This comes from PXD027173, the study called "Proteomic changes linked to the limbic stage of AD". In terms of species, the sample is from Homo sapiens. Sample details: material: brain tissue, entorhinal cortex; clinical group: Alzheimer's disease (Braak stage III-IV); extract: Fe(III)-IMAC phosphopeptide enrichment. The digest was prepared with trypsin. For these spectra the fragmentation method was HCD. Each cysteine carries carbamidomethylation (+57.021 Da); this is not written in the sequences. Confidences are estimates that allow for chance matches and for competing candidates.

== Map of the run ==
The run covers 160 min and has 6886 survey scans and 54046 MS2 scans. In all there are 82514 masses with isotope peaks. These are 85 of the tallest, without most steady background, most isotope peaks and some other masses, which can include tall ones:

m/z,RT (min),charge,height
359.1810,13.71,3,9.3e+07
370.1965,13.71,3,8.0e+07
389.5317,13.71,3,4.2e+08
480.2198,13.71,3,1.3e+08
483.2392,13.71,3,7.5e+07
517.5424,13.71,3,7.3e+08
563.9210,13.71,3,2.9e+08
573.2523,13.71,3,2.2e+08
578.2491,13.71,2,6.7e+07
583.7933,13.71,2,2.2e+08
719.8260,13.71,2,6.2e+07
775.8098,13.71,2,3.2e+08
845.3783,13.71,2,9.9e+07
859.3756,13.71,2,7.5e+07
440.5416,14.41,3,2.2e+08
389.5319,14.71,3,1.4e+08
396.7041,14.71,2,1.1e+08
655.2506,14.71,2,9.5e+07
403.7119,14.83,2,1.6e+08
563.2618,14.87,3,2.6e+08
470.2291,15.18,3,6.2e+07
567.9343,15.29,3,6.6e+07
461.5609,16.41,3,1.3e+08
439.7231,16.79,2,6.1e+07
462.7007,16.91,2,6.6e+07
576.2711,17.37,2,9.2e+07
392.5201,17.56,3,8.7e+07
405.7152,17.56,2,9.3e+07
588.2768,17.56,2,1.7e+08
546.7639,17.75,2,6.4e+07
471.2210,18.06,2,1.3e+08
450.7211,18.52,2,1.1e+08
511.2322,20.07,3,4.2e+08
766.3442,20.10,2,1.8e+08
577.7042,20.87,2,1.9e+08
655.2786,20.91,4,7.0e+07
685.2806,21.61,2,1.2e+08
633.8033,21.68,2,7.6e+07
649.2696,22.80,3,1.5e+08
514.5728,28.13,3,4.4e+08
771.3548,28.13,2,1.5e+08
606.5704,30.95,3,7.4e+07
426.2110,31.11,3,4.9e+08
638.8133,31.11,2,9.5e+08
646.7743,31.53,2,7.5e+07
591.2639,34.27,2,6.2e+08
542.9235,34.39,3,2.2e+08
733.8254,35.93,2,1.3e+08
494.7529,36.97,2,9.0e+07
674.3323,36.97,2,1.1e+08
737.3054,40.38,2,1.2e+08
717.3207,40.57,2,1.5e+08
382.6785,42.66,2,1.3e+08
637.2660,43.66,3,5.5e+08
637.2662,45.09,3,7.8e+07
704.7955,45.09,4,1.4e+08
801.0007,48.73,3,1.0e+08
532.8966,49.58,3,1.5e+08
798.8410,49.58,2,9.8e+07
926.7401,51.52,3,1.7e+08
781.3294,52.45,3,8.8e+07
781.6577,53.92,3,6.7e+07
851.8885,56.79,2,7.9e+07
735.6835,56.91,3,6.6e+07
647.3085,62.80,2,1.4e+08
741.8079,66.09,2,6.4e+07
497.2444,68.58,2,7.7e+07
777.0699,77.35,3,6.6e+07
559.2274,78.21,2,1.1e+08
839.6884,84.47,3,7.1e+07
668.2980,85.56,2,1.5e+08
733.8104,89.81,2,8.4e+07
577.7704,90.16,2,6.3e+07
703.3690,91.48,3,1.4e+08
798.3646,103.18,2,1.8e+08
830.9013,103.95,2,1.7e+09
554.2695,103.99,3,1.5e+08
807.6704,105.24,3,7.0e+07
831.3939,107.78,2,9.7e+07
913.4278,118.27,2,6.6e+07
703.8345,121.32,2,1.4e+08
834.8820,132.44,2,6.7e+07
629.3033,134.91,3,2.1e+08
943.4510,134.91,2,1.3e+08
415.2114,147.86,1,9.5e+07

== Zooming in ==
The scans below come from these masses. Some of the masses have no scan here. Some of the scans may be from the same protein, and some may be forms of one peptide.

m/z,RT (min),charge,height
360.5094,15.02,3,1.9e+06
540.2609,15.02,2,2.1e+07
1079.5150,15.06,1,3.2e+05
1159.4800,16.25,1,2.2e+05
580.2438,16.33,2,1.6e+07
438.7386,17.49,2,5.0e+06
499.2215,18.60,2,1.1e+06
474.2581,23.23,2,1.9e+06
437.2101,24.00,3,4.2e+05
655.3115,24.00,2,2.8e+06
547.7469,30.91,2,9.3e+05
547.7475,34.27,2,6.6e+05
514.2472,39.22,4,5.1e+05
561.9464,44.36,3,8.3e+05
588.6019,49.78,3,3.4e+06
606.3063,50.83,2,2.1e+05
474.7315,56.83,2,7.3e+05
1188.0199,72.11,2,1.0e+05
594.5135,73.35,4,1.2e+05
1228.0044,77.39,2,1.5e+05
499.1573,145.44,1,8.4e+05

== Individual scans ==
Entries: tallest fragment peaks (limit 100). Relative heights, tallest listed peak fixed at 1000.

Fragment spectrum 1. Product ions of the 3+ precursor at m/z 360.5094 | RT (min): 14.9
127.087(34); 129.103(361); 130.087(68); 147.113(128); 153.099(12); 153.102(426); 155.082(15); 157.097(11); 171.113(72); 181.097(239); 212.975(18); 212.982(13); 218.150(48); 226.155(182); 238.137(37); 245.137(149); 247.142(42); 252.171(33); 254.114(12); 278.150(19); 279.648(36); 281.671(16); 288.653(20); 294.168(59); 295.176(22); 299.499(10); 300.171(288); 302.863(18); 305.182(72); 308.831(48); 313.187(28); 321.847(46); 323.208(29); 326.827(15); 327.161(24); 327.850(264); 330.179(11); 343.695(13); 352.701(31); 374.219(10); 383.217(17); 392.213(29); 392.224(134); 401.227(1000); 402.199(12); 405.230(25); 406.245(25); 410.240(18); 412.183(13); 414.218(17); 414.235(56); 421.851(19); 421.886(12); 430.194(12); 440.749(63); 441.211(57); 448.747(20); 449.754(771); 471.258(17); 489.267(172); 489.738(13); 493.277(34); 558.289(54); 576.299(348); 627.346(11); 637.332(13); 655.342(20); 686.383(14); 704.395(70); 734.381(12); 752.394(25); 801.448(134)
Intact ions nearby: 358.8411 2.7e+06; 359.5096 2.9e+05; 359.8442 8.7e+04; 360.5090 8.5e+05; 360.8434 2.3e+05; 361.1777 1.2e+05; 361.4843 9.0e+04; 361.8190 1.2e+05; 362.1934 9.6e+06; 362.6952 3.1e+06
Interpretation: T[Phospho]PPKSPSSAK [firm, 99%]
Ion assignments: y1-H2O = 129.103 | y1-NH3 = 130.087 | y1 = 147.113 | b2-H3PO4 = 181.097 | y2 = 218.150 | int. PK = 226.155 | y5++ = 245.137 | b5-H3PO4++ = 247.142 | b3-H3PO4 = 278.150 | y6-H2O++ = 279.648 | y6++ = 288.653 | int. PKS-H2O = 295.176 | y9+++ = 300.171 | y3 = 305.182 | int. PKS = 313.187 | int. PPK = 323.208 | prec-H3PO4+++ = 327.850 | y7-H2O++ = 343.695 | y7++ = 352.701 | y4 = 392.213 | y8-H2O++ = 392.224 | y8++ = 401.227 | b4-H3PO4 = 406.245 | int. PPKS = 410.240 | y9-H2O++ = 440.749 | y9++ = 449.754 | y5-H2O = 471.258 | y5 = 489.267 | b5-H3PO4 = 493.277 | y6-H2O = 558.289 | y6 = 576.299 | y7-H2O = 686.383 | y7 = 704.395 | y8 = 801.448

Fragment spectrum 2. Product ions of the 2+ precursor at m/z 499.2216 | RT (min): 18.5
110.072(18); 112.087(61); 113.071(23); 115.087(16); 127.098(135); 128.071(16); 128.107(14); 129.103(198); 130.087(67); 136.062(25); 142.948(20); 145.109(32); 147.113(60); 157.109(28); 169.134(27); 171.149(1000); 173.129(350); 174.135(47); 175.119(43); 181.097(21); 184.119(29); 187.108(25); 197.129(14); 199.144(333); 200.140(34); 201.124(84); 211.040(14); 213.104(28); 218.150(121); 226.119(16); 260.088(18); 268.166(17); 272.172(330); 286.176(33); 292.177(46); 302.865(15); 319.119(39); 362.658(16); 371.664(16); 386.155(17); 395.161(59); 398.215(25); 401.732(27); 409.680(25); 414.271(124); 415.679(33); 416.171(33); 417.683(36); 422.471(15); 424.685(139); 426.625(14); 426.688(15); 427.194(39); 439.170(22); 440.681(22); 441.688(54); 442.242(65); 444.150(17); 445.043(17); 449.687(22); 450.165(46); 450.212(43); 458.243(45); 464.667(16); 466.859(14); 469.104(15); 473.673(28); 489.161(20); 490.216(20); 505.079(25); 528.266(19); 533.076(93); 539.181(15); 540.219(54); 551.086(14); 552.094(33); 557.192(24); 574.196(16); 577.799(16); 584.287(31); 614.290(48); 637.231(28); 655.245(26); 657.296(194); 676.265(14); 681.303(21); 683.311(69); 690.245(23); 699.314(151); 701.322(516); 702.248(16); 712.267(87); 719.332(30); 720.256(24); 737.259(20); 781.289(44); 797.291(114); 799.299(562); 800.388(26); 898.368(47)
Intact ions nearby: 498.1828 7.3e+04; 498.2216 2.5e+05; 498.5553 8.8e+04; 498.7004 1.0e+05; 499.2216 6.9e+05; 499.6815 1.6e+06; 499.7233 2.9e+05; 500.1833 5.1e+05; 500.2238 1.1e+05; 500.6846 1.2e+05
Interpretation: VVSGDTS[Phospho]PR [firm, 98%]
Ion assignments: imm R-NH3 = 112.087 | y1-H2O = 157.109 | a2 = 171.149 | y1 = 175.119 | int. VS = 187.108 | b2 = 199.144 | int. SGD = 260.088 | b3-H2O = 268.166 | y2 = 272.172 | b3 = 286.176 | y5-H2O++ = 319.119 | y3 = 439.170 | y8-H2O++ = 440.681 | y4-H3PO4 = 442.242 | y8++ = 449.687 | prec-H2O++ = 490.216 | y4 = 540.219 | y6-H3PO4 = 614.290 | y5-H2O = 637.231 | y5 = 655.245 | y7-H3PO4 = 701.322 | y6 = 712.267 | y7-H2O = 781.289 | y7 = 799.299 | y8-H3PO4 = 800.388 | y8 = 898.368

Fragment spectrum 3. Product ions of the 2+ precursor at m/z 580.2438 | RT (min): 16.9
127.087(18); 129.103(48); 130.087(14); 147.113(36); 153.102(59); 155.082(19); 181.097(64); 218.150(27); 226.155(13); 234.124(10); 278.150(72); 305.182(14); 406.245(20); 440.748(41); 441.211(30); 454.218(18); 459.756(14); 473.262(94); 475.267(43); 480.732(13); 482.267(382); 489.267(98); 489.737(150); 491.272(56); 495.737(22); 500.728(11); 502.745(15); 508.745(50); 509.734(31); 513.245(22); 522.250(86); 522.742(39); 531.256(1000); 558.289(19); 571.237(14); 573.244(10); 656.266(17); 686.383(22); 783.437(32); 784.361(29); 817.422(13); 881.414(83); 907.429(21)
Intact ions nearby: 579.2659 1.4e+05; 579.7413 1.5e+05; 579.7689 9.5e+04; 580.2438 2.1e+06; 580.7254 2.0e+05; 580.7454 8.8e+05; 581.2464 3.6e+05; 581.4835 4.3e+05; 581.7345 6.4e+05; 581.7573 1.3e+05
Relative to scan 1, the neutral mass is about 79.97 Da heavier. The peaks in common include that scan's y1, y2, y3 and y5. Moved by the same mass, divided by the ion's charge: that scan's y6 to 656.266, y7 to 784.361, y8 to 881.414, y8++ to 441.211, y9++ to 489.737.
Interpretation: T[Phospho]PPKS[Phospho]PSSAK [firm, 99%]
Ion assignments: y1-H2O = 129.103 | y1-NH3 = 130.087 | y1 = 147.113 | b2-H3PO4 = 181.097 | y2 = 218.150 | int. PK = 226.155 | b3-H3PO4 = 278.150 | y3 = 305.182 | b4-H3PO4 = 406.245 | y9-H3PO4++ = 440.748 | y8++ = 441.211 | y9-H2O++ = 480.732 | y5 = 489.267 | y9++ = 489.737 | prec-H3PO4++ = 531.256 | y6-H3PO4 = 558.289 | prec-H2O++ = 571.237 | b5-H3PO4 = 573.244 | y6 = 656.266 | y7-H3PO4 = 686.383 | y8-H3PO4 = 783.437 | y7 = 784.361 | y8 = 881.414

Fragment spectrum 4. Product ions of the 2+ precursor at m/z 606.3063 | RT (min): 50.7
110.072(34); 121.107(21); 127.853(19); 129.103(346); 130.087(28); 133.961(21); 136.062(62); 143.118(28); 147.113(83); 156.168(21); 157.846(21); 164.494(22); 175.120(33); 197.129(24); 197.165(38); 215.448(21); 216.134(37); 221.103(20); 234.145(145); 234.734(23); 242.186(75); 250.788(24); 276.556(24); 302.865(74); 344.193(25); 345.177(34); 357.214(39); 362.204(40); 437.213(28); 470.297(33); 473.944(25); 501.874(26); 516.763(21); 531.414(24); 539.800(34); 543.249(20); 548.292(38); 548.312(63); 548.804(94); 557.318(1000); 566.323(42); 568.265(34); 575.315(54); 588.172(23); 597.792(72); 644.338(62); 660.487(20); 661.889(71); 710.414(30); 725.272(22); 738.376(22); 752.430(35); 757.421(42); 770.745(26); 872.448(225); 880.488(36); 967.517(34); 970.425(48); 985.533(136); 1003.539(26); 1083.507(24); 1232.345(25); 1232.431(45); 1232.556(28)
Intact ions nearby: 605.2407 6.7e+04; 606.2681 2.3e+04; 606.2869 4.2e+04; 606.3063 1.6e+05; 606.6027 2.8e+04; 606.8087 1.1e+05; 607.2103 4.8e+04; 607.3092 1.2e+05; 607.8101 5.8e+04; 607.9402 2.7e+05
Interpretation: KLDLS[Phospho]NVQSK [firm, 99%]
Ion assignments: y1-H2O = 129.103 | y1-NH3 = 130.087 | y1 = 147.113 | y2-H2O = 216.134 | y2 = 234.145 | b2 = 242.186 | y3-H2O = 344.193 | y3-NH3 = 345.177 | b3 = 357.214 | y3 = 362.204 | b4 = 470.297 | prec-H3PO4++ = 557.318 | y5 = 575.315 | prec-NH3++ = 597.792 | y6-H3PO4 = 644.338 | b7-H3PO4 = 752.430 | y7-H3PO4 = 757.421 | y8-H3PO4 = 872.448 | b8-H3PO4 = 880.488 | b9-H3PO4 = 967.517 | y8 = 970.425 | y9-H3PO4 = 985.533 | y9 = 1083.507

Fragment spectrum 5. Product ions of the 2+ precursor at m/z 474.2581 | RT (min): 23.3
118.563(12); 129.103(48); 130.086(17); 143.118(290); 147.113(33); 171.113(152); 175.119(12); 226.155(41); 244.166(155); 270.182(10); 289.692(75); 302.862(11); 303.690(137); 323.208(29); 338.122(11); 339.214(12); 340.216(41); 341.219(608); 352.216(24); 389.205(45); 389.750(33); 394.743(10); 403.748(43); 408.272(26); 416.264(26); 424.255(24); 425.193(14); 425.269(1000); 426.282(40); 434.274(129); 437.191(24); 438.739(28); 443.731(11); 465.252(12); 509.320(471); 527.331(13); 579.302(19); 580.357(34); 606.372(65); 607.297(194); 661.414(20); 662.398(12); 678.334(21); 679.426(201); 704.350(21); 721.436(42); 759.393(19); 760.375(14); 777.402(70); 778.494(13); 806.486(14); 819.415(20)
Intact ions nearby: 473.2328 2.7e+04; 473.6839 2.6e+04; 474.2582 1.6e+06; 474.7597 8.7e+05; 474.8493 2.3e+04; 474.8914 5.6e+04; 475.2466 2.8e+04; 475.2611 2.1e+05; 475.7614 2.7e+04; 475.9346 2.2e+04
Interpretation: AVVRT[Phospho]PPK [firm, 99%]
Ion assignments: y1-H2O = 129.103 | y1-NH3 = 130.086 | a2 = 143.118 | y1 = 147.113 | b2 = 171.113 | y2-H2O = 226.155 | y2 = 244.166 | b3 = 270.182 | b6-H3PO4++ = 303.690 | y3-H2O = 323.208 | int. RT[Phospho] = 338.122 | y6-H3PO4++ = 340.216 | y3 = 341.219 | b7-H3PO4++ = 352.216 | y6++ = 389.205 | y7-H3PO4++ = 389.750 | b4-H2O = 408.272 | y4-H3PO4 = 424.255 | prec-H3PO4++ = 425.269 | b4 = 426.282 | int. VRT[Phospho] = 437.191 | y7++ = 438.739 | prec-H2O++ = 465.252 | b5-H3PO4 = 509.320 | a5 = 579.302 | y5-H3PO4 = 580.357 | b6-H3PO4 = 606.372 | b5 = 607.297 | y5 = 678.334 | y6-H3PO4 = 679.426 | b6 = 704.350 | y6-H2O = 759.393 | y6-NH3 = 760.375 | y6 = 777.402 | y7-H3PO4 = 778.494

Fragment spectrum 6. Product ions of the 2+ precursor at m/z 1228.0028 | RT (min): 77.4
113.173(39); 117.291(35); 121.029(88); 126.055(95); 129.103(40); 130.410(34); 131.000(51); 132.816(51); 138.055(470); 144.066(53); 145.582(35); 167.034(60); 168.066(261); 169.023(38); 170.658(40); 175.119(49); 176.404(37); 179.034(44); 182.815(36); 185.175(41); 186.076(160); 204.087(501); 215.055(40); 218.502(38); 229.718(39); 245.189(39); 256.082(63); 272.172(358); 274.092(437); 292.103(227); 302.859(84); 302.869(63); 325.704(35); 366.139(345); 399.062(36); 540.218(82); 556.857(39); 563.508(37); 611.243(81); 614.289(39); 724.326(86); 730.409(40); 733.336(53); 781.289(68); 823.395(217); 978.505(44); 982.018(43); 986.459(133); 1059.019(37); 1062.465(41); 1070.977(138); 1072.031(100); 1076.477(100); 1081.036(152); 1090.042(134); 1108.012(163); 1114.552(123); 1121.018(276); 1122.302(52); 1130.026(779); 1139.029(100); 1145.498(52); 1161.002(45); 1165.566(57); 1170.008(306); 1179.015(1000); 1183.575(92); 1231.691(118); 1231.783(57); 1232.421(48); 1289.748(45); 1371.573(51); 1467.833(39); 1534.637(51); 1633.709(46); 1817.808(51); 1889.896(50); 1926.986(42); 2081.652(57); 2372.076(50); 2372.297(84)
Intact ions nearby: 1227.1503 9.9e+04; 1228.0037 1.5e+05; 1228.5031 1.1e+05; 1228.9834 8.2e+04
Against scan 2, the neutral mass is about 1457.56 Da heavier. The peaks in common include scan 2's y1, y2 and y4.
Interpretation: TDHGAEIVYKS[Phospho]PVVS[Phospho]GDTS[Phospho]PR [firm, 98%]
Ion assignments: y1 = 175.119 | y2 = 272.172 | y4 = 540.218 | b6 = 611.243 | y6-H3PO4 = 614.289 | b7 = 724.326 | y7-H3PO4 = 781.289 | b8 = 823.395 | b9 = 986.459 | y19-H3PO4++ = 1070.977 | y10-H3PO4 = 1076.477 | b10 = 1114.552 | prec-H3PO4++ = 1179.015 | b11-H3PO4 = 1183.575 | y12-H3PO4 = 1371.573 | y13-H3PO4 = 1534.637 | y14-H3PO4 = 1633.709 | b17-H3PO4 = 1817.808

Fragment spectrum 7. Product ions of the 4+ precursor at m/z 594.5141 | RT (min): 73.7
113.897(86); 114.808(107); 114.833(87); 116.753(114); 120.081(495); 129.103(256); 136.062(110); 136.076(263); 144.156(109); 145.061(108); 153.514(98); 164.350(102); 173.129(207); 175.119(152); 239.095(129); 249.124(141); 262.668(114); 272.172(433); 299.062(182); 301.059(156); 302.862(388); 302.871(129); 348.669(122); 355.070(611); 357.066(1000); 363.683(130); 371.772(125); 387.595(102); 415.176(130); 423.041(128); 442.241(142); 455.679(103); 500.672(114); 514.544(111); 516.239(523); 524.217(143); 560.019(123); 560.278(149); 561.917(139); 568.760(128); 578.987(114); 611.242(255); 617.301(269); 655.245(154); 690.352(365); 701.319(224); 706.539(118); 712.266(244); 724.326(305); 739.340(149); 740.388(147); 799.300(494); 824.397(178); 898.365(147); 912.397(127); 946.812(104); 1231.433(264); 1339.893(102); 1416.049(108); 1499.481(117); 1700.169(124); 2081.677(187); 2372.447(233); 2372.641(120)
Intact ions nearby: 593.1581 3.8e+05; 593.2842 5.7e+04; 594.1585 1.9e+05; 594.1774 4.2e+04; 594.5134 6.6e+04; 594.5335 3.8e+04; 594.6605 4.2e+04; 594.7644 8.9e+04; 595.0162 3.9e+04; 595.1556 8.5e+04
Relative to scan 6, the neutral mass is about 79.96 Da lighter. Recurring here: scan 6's b6, b7, y1 and y2.
Interpretation: TDHGAEIVYKS[Phospho]PVVSGDTS[Phospho]PR [good, 85%]; alternatively TDHGAEIVYKS[Phospho]PVVSGDT[Phospho]SPR [speculative, 5%]
Ion assignments, assuming the first: imm Y = 136.076 | y1 = 175.119 | y2 = 272.172 | y4-H3PO4 = 442.241 | b6 = 611.242 | y5 = 655.245 | b13-H3PO4++ = 690.352 | y7-H3PO4 = 701.319 | y6 = 712.266 | b7 = 724.326 | b13++ = 739.340 | y7 = 799.300 | y8 = 898.365

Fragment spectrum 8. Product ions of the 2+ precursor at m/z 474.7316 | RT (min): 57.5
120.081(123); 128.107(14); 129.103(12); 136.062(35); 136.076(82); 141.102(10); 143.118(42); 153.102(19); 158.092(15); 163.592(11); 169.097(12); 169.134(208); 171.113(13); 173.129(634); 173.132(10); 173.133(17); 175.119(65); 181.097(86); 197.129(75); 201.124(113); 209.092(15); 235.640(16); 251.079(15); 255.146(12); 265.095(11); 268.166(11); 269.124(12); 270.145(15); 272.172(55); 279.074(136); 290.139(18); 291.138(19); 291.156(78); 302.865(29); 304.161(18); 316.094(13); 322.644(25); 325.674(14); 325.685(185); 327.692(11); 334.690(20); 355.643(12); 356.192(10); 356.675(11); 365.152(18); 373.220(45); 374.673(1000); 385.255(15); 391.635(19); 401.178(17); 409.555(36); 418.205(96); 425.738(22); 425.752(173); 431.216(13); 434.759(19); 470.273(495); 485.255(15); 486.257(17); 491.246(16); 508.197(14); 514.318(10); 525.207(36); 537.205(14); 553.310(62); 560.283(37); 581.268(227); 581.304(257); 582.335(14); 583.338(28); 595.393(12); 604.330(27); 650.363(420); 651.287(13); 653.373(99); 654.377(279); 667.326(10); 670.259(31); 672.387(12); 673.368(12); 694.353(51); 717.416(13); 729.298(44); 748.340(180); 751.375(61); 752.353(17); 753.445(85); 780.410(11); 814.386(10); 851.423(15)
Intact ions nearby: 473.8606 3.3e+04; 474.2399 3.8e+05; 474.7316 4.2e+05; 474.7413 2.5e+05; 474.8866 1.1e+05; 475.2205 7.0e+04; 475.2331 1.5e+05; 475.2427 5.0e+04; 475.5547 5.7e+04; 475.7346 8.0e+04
Interpretation: SLPT[Phospho]PPTR [firm, 98%]
Ion assignments: y1-NH3 = 158.092 | a2 = 173.129 | y1 = 175.119 | b2 = 201.124 | y4++ = 235.640 | int. PT[Phospho]-CO = 251.079 | int. PT[Phospho] = 279.074 | y6-H3PO4++ = 325.685 | y3-NH3 = 356.192 | y3 = 373.220 | y6++ = 374.673 | y7++ = 431.216 | y4 = 470.273 | y5-H3PO4 = 553.310 | y6-H3PO4 = 650.363 | y5 = 651.287 | y6 = 748.340

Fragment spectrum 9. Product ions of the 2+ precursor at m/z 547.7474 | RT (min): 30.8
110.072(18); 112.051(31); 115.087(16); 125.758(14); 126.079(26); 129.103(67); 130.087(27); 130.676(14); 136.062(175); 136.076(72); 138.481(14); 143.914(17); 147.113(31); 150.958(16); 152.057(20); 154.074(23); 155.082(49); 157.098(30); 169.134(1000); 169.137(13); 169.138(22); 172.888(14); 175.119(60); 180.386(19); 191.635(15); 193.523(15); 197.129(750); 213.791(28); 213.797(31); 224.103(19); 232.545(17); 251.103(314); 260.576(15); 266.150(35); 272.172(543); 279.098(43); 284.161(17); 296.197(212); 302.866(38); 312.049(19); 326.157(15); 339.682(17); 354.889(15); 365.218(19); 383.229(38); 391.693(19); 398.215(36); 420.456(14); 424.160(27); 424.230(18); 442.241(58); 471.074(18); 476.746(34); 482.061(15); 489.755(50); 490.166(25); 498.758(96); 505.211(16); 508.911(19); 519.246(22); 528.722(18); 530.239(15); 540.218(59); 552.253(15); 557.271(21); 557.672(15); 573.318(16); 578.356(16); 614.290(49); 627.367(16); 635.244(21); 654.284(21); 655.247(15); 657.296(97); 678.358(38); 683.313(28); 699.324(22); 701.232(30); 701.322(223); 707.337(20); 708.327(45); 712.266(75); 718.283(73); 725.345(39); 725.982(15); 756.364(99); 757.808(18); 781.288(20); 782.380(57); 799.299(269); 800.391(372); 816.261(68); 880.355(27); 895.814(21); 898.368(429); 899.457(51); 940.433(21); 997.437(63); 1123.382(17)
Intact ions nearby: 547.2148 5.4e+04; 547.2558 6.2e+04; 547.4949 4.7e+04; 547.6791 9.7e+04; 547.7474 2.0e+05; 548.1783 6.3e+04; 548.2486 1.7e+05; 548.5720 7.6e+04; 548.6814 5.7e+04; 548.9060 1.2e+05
Against scan 2, this peptide measures about 97.05 Da heavier. Shared peaks include scan 2's y1, y2, y4, y5, y6, y7 and y8. Shifted by that mass: scan 2's b2 to 296.197 (b3 here), b3 to 383.229 (b4 here).
Interpretation: PVVSGDTS[Phospho]PR [good, 90%]; alternatively PVVSGDT[Phospho]SPR [speculative, 5%]
Ion assignments, assuming the first: a2 = 169.134 | y1 = 175.119 | b2 = 197.129 | y2 = 272.172 | b3 = 296.197 | b4-H2O = 365.218 | b4 = 383.229 | y4-H3PO4 = 442.241 | prec-H3PO4++ = 498.758 | y4 = 540.218 | y5-H3PO4 = 557.271 | y6-H3PO4 = 614.290 | y5 = 655.247 | y7-H3PO4 = 701.322 | y6 = 712.266 | b8-H3PO4 = 725.345 | y7-H2O = 781.288 | y7 = 799.299 | y8-H3PO4 = 800.391 | y8-H2O = 880.355 | y8 = 898.368 | y9-H3PO4 = 899.457 | y9 = 997.437

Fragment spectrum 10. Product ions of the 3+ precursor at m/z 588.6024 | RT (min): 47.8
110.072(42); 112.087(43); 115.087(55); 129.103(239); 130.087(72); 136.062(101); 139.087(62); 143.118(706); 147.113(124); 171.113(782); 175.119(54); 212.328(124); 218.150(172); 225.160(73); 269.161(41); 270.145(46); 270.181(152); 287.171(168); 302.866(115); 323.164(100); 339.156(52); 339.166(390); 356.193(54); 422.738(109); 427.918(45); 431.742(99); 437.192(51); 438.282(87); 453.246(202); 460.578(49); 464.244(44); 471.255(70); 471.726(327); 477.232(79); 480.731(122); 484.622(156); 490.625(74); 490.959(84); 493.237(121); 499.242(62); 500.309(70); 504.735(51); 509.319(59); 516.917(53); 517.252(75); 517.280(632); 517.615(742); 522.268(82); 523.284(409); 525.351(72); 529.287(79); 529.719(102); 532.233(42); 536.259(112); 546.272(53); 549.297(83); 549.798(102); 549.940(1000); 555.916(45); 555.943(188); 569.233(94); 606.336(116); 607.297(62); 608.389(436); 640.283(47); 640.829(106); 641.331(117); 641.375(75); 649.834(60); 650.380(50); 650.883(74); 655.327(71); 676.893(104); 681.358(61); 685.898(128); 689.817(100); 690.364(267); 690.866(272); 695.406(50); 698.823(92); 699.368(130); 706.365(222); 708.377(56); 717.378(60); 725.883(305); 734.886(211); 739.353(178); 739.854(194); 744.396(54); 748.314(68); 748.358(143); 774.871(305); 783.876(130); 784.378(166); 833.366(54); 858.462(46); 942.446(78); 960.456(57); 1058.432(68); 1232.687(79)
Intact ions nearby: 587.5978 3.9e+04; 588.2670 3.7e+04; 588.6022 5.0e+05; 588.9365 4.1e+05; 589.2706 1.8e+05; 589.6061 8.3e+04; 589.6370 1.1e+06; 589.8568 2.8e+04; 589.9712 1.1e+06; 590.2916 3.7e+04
Interpretation: VAVVRT[Phospho]PPKS[Phospho]PSS[Phospho]AK [good, 85%]; alternatively VAVVRT[Phospho]PPKS[Phospho]PS[Phospho]SAK [speculative, 10%]
Ion assignments, assuming the first: imm R-NH3 = 112.087 | y1-H2O = 129.103 | y1-NH3 = 130.087 | a2 = 143.118 | y1 = 147.113 | b2 = 171.113 | y2 = 218.150 | b3 = 270.181 | y3-H3PO4 = 287.171 | int. VRT[Phospho] = 437.192 | y5-H3PO4 = 471.255 | y9-H3PO4++ = 480.731 | b5 = 525.351 | y9++ = 529.719 | int. VVRT[Phospho] = 536.259 | b10-H3PO4++ = 549.297 | b10-H3PO4++ M+1 = 549.798 | prec-H3PO4+++ = 555.943 | y5 = 569.233 | b6-H3PO4 = 608.389 | y12-H3PO4++ = 698.823 | b6 = 706.365 | y13-H3PO4++ = 748.358 | y14-H3PO4++ = 783.876 | y14-H3PO4++ M+1 = 784.378 | y9-H3PO4 = 960.456 | y9 = 1058.432

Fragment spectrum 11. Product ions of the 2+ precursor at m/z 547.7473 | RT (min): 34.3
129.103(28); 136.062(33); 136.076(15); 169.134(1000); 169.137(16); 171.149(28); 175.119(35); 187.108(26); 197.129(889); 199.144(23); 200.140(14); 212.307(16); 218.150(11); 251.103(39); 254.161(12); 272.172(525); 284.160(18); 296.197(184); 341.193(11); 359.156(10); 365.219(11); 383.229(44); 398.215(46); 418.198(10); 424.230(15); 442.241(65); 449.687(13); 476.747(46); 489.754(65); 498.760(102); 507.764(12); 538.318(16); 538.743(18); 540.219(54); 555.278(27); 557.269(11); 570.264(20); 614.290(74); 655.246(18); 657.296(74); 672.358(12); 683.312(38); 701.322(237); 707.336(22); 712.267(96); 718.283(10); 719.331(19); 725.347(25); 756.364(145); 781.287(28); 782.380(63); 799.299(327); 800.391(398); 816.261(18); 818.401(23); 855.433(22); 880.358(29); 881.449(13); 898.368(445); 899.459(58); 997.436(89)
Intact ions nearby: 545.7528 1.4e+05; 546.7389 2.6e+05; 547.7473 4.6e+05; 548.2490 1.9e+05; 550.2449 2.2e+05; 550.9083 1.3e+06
Same precursor as scan 9, but 4 min later. Recurring here: that scan's y1, y2, y4, y5, y6, y7, y8 and y9.
Interpretation: PVVSGDTS[Phospho]PR [firm, 98%]
Ion assignments: a2 = 169.134 | int. VV-CO = 171.149 | y1 = 175.119 | int. VS = 187.108 | b2 = 197.129 | int. VV = 199.144 | y2-H2O = 254.161 | y2 = 272.172 | b3 = 296.197 | y3-H3PO4 = 341.193 | int. VSGD = 359.156 | b4-H2O = 365.219 | b4 = 383.229 | y4-H3PO4 = 442.241 | y8++ = 449.687 | prec-H3PO4++ = 498.760 | prec-H2O++ = 538.743 | y4 = 540.219 | b6 = 555.278 | y5-H3PO4 = 557.269 | y6-H3PO4 = 614.290 | y5 = 655.246 | y7-H3PO4 = 701.322 | y6 = 712.267 | b8-H3PO4 = 725.347 | y7-H2O = 781.287 | y7 = 799.299 | y8-H3PO4 = 800.391 | y8-H2O = 880.358 | y8 = 898.368 | y9-H3PO4 = 899.459 | y9 = 997.436

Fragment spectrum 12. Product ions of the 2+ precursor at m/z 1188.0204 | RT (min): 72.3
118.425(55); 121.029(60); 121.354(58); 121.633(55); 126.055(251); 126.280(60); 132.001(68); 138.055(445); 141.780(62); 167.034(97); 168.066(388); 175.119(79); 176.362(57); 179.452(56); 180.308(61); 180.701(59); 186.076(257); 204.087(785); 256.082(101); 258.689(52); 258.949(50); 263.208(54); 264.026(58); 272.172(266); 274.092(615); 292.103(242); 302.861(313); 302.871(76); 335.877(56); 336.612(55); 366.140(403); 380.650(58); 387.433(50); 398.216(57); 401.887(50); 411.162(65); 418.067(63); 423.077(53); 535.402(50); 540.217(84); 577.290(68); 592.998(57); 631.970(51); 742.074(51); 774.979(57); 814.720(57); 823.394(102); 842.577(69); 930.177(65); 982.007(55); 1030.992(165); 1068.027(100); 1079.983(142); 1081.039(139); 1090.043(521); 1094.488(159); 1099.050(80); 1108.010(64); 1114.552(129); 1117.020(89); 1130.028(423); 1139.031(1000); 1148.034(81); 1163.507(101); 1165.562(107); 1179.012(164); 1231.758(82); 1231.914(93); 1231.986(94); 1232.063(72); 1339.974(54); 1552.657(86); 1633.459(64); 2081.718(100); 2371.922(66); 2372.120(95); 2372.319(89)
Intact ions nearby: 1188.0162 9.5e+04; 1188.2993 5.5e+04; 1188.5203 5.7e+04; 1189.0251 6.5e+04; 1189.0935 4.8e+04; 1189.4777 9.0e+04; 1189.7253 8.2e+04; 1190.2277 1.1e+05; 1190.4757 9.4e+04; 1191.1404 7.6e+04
Relative to scan 6, the neutral mass is about 79.96 Da lighter. Recurring here: scan 6's b8, b10, y1, y2 and y4.
Interpretation: TDHGAEIVYKS[Phospho]PVVSGDTS[Phospho]PR [fair, 80%]; alternatively TDHGAEIVYKS[Phospho]PVVSGDT[Phospho]SPR [speculative, 5%]
Ion assignments, assuming the first: y1 = 175.119 | y2 = 272.172 | b4 = 411.162 | y4 = 540.217 | b8 = 823.394 | y19-H3PO4++ = 1030.992 | y19++ = 1079.983 | y10 = 1094.488 | b10 = 1114.552 | prec-H3PO4++ = 1139.031 | y11-H3PO4 = 1163.507 | prec-H2O++ = 1179.012 | y13 = 1552.657

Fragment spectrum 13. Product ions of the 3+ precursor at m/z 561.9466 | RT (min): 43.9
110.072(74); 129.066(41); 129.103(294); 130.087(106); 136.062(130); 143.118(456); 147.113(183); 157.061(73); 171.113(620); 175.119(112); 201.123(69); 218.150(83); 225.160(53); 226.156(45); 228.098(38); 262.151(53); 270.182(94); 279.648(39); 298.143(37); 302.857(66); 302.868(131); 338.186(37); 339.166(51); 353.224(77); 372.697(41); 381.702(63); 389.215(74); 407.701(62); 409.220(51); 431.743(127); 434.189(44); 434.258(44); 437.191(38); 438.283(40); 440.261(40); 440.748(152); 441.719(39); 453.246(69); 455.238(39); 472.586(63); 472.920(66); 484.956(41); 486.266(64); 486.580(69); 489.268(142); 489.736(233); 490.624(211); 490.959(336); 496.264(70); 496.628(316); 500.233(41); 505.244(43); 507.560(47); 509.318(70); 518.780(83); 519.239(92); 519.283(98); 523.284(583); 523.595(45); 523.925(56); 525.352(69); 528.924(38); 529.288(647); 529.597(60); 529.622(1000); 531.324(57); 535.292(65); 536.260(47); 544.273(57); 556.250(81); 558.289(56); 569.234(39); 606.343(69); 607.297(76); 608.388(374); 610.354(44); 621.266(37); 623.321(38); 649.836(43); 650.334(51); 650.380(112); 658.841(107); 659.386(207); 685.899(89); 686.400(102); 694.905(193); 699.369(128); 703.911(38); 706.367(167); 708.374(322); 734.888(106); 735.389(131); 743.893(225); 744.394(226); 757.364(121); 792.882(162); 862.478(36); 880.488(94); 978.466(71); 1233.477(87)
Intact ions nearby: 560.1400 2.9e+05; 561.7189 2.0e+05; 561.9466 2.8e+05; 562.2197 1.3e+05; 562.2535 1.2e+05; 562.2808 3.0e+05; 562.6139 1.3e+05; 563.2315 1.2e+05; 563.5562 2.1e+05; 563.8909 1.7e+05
Against scan 10, the neutral mass is about 79.97 Da lighter. Recurring here: that scan's b2, b3, b5, b6, y1 and y2. Moved by the same mass, divided by the ion's charge: scan 10's y5 to 489.268, y9 to 978.466, y9++ to 489.736.
Interpretation: VAVVRT[Phospho]PPKS[Phospho]PSSAK [good, 95%]
Ion assignments: y1-H2O = 129.103 | y1-NH3 = 130.087 | a2 = 143.118 | y1 = 147.113 | b2 = 171.113 | y2-NH3 = 201.123 | y2 = 218.150 | b3 = 270.182 | y6-H3PO4++ = 279.648 | b7-H3PO4++ = 353.224 | int. VRT[Phospho] = 437.191 | y9-H3PO4++ = 440.748 | y5 = 489.268 | y9++ = 489.736 | y13+++ = 505.244 | b5 = 525.352 | y14+++ = 528.924 | prec-H3PO4+++ = 529.288 | prec-H3PO4+++ M+1 = 529.622 | int. VVRT[Phospho] = 536.260 | y6-H3PO4 = 558.289 | b6-H3PO4 = 608.388 | y12-H3PO4++ = 658.841 | b6 = 706.367 | y13-H3PO4++ = 708.374 | y14-H3PO4++ = 743.893 | y14-H3PO4++ M+1 = 744.394 | y13++ = 757.364 | y14++ = 792.882 | y9-H3PO4 = 880.488 | y9 = 978.466

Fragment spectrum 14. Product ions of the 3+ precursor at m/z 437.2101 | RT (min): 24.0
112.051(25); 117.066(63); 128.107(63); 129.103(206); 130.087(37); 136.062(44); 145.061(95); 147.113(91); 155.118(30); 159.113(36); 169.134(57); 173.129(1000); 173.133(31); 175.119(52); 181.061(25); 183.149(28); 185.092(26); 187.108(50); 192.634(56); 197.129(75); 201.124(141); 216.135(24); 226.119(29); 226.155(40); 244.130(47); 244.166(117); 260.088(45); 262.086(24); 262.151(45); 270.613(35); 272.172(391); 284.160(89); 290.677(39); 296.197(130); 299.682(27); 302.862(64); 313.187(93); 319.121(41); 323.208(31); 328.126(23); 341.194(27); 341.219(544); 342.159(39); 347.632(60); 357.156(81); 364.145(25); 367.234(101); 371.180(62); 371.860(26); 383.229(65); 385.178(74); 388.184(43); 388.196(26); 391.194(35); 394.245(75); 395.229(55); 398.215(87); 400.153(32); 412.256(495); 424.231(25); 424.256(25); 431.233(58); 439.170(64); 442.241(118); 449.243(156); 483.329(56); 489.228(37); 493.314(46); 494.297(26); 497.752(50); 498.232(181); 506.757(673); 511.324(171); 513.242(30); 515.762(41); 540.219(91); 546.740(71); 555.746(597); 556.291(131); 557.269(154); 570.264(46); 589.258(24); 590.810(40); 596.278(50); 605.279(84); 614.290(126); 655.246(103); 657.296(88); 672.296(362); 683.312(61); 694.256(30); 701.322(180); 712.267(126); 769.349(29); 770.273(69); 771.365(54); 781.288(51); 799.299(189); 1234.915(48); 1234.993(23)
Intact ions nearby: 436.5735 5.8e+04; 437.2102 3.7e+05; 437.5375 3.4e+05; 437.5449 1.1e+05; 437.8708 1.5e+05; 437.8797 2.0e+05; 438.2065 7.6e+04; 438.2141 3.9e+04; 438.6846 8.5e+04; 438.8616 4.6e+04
Against scan 9, the neutral mass is about 215.13 Da heavier. The peaks in common include scan 9's y1, y2, y4, y5, y6 and y7. Shifted by that mass: scan 9's b2 to 412.256 (b4 here), b3 to 511.324 (b5 here).
Interpretation: KSPVVSGDTS[Phospho]PR [firm, 98%]
Ion assignments: y1 = 175.119 | b2 = 216.135 | int. VSG-H2O = 226.119 | int. VSG = 244.130 | int. SGD = 260.088 | y4++ = 270.613 | y2 = 272.172 | int. SPV = 284.160 | b6-H2O++ = 290.677 | int. PVV = 296.197 | b6++ = 299.682 | b3 = 313.187 | y5-H2O++ = 319.121 | y5++ = 328.126 | y3-H3PO4 = 341.194 | y6-H2O++ = 347.632 | int. SPVV = 383.229 | b4-H2O = 394.245 | b4-NH3 = 395.229 | y7++ = 400.153 | b4 = 412.256 | y3 = 439.170 | y4-H3PO4 = 442.241 | a5 = 483.329 | b5-H2O = 493.314 | b5-NH3 = 494.297 | b5 = 511.324 | y4 = 540.219 | y5-H3PO4 = 557.269 | y6-H3PO4 = 614.290 | y5 = 655.246 | y6-H2O = 694.256 | y7-H3PO4 = 701.322 | y6 = 712.267 | y7-H2O = 781.288 | y7 = 799.299

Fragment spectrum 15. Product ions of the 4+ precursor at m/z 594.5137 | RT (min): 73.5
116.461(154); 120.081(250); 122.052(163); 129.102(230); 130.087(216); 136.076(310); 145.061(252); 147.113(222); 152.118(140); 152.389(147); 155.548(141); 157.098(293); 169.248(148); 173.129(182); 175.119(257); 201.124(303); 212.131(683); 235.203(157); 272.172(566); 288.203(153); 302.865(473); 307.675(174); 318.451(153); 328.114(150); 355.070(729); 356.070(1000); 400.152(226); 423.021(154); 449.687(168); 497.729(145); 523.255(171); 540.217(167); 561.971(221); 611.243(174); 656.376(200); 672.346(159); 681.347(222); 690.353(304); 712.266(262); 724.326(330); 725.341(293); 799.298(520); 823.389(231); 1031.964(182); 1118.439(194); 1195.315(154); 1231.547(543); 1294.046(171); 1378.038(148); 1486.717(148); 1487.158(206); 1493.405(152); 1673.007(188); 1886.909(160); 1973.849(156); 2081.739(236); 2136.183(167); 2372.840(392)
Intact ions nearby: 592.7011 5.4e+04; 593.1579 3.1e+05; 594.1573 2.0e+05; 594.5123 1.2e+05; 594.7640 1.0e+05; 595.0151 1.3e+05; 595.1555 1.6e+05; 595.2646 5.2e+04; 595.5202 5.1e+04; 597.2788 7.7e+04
The same precursor as scan 7 and at about the same time. The peaks in common include scan 7's b6, b7, y1, y2, y6 and y7.
Interpretation: TDHGAEIVYKS[Phospho]PVVSGDTS[Phospho]PR [fair, 80%]; alternatively TDHGAEIVYKS[Phospho]PVVSGDT[Phospho]SPR [speculative, 10%]
Ion assignments, assuming the first: imm Y = 136.076 | y1 = 175.119 | y2 = 272.172 | y7++ = 400.152 | y8++ = 449.687 | y4 = 540.217 | b6 = 611.243 | b13-H3PO4++ = 690.353 | y6 = 712.266 | b7 = 724.326 | y7 = 799.298 | b8 = 823.389

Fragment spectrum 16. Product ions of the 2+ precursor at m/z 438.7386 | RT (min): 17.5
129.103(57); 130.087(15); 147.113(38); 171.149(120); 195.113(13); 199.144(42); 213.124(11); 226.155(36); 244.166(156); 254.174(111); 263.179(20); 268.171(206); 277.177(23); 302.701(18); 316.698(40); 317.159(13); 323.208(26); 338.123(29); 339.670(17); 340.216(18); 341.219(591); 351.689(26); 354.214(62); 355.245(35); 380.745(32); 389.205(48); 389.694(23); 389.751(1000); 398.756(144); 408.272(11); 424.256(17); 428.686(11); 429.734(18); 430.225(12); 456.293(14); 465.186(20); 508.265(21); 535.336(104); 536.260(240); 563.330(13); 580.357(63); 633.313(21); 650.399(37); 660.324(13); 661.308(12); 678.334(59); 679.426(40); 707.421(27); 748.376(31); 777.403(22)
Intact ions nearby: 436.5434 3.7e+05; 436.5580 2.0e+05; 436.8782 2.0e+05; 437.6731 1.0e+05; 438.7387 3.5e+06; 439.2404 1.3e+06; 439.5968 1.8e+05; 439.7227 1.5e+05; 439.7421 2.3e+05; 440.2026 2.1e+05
Against scan 5, this peptide measures about 71.04 Da lighter. Recurring here: scan 5's y1, y2, y3, y5, y6 and y6++. Moved by the same mass: scan 5's b3 to 199.144 (b2 here), b4 to 355.245 (b3 here), b5 to 536.260 (b4 here), b6 to 633.313 (b5 here).
Interpretation: VVRT[Phospho]PPK [firm, 99%]
Ion assignments: y1-H2O = 129.103 | y1-NH3 = 130.087 | y1 = 147.113 | a2 = 171.149 | int. PP = 195.113 | b2 = 199.144 | y2-H2O = 226.155 | y2 = 244.166 | b5-H3PO4++ = 268.171 | b6-H3PO4++ = 316.698 | b5++ = 317.159 | y3-H2O = 323.208 | int. RT[Phospho] = 338.123 | y5++ = 339.670 | y6-H3PO4++ = 340.216 | y3 = 341.219 | b3 = 355.245 | y6++ = 389.205 | prec-H3PO4++ = 389.751 | y4-H3PO4 = 424.256 | prec-H2O++ = 429.734 | prec-NH3++ = 430.225 | a4 = 508.265 | b5-H3PO4 = 535.336 | b4 = 536.260 | y5-H3PO4 = 580.357 | b5 = 633.313 | y5-H2O = 660.324 | y5-NH3 = 661.308 | y5 = 678.334 | y6-H3PO4 = 679.426 | y6 = 777.403

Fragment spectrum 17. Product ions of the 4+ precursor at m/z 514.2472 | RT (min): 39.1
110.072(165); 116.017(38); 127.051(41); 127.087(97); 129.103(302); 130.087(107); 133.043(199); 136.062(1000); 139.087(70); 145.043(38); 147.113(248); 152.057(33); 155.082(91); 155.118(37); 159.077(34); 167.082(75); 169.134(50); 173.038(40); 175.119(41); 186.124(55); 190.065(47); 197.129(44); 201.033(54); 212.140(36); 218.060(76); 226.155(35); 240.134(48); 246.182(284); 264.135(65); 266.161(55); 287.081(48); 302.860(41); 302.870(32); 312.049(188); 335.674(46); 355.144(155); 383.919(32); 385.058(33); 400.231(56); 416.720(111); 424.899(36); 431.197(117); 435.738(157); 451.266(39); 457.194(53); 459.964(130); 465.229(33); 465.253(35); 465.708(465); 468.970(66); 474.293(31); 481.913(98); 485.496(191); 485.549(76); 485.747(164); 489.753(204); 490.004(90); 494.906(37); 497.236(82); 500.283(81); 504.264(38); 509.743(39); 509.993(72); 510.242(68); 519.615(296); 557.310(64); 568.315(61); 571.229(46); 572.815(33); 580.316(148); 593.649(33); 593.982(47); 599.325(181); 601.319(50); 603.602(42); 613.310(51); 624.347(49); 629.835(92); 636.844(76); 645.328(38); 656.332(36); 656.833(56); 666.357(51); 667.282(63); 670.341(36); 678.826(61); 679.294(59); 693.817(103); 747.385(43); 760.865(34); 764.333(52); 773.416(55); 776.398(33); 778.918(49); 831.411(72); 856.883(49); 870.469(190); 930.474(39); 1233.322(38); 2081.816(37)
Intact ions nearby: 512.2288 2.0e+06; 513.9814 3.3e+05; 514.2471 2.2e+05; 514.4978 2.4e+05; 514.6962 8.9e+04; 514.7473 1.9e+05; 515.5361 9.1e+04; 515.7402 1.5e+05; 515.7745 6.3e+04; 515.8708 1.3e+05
Interpretation: CGS[Phospho]LGNIHHKPGGGQVEVK [firm, 99%]
Ion assignments: imm H = 110.072 | y1-H2O = 129.103 | y1-NH3 = 130.087 | a1 = 133.043 | y1 = 147.113 | a2 = 190.065 | b2 = 218.060 | y2 = 246.182 | b3-H3PO4 = 287.081 | b3 = 385.058 | y12+++ = 424.899 | y9++ = 435.738 | y4 = 474.293 | prec-H3PO4++++ = 489.753 | prec-H3PO4++++ M+1 = 490.004 | prec-H2O++++ = 509.743 | prec-NH3++++ = 509.993 | prec-NH3++++ M+1 = 510.242 | y15+++ = 519.615 | y16+++ = 557.310 | y11++ = 568.315 | b6-H3PO4 = 571.229 | b17+++ = 603.602 | y12++ = 636.844 | y8 = 773.416 | y15++ = 778.918 | y9 = 870.469

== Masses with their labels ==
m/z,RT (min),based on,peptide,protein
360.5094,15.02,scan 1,T[Phospho]PPKSPSSAK,MAPT
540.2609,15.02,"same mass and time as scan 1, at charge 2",T[Phospho]PPKSPSSAK,MAPT
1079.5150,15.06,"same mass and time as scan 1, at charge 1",T[Phospho]PPKSPSSAK,MAPT
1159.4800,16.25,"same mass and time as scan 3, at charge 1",T[Phospho]PPKS[Phospho]PSSAK,MAPT
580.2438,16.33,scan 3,T[Phospho]PPKS[Phospho]PSSAK,MAPT
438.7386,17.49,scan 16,VVRT[Phospho]PPK,MAPT
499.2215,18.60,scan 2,VVSGDTS[Phospho]PR,MAPT
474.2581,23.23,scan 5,AVVRT[Phospho]PPK,MAPT
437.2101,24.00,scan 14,KSPVVSGDTS[Phospho]PR,MAPT
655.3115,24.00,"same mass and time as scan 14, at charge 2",KSPVVSGDTS[Phospho]PR,MAPT
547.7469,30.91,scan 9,PVVSGDTS[Phospho]PR (site uncertain),MAPT
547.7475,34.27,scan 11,PVVSGDTS[Phospho]PR,MAPT
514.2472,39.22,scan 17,CGS[Phospho]LGNIHHKPGGGQVEVK,MAPT
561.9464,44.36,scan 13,VAVVRT[Phospho]PPKS[Phospho]PSSAK,MAPT
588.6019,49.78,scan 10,VAVVRT[Phospho]PPKS[Phospho]PSS[Phospho]AK (site uncertain),MAPT
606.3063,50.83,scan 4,KLDLS[Phospho]NVQSK,MAPT
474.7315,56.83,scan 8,SLPT[Phospho]PPTR,MAPT
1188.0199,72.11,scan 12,TDHGAEIVYKS[Phospho]PVVSGDTS[Phospho]PR (site uncertain),MAPT
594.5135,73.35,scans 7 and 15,TDHGAEIVYKS[Phospho]PVVSGDTS[Phospho]PR (site uncertain),MAPT
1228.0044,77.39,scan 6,TDHGAEIVYKS[Phospho]PVVS[Phospho]GDTS[Phospho]PR,MAPT
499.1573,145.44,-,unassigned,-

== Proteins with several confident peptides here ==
- Scans 1, 2, 3, 4, 5, 6, 7, 8, 9, 10, 11, 12, 13, 14, 15, 16 and 17: 11 peptides of Microtubule-associated protein tau (MAPT, P10636). These scans cover residues 531-538, 543-557, 598-607, 639-657 and 703-723 of its 758 residues.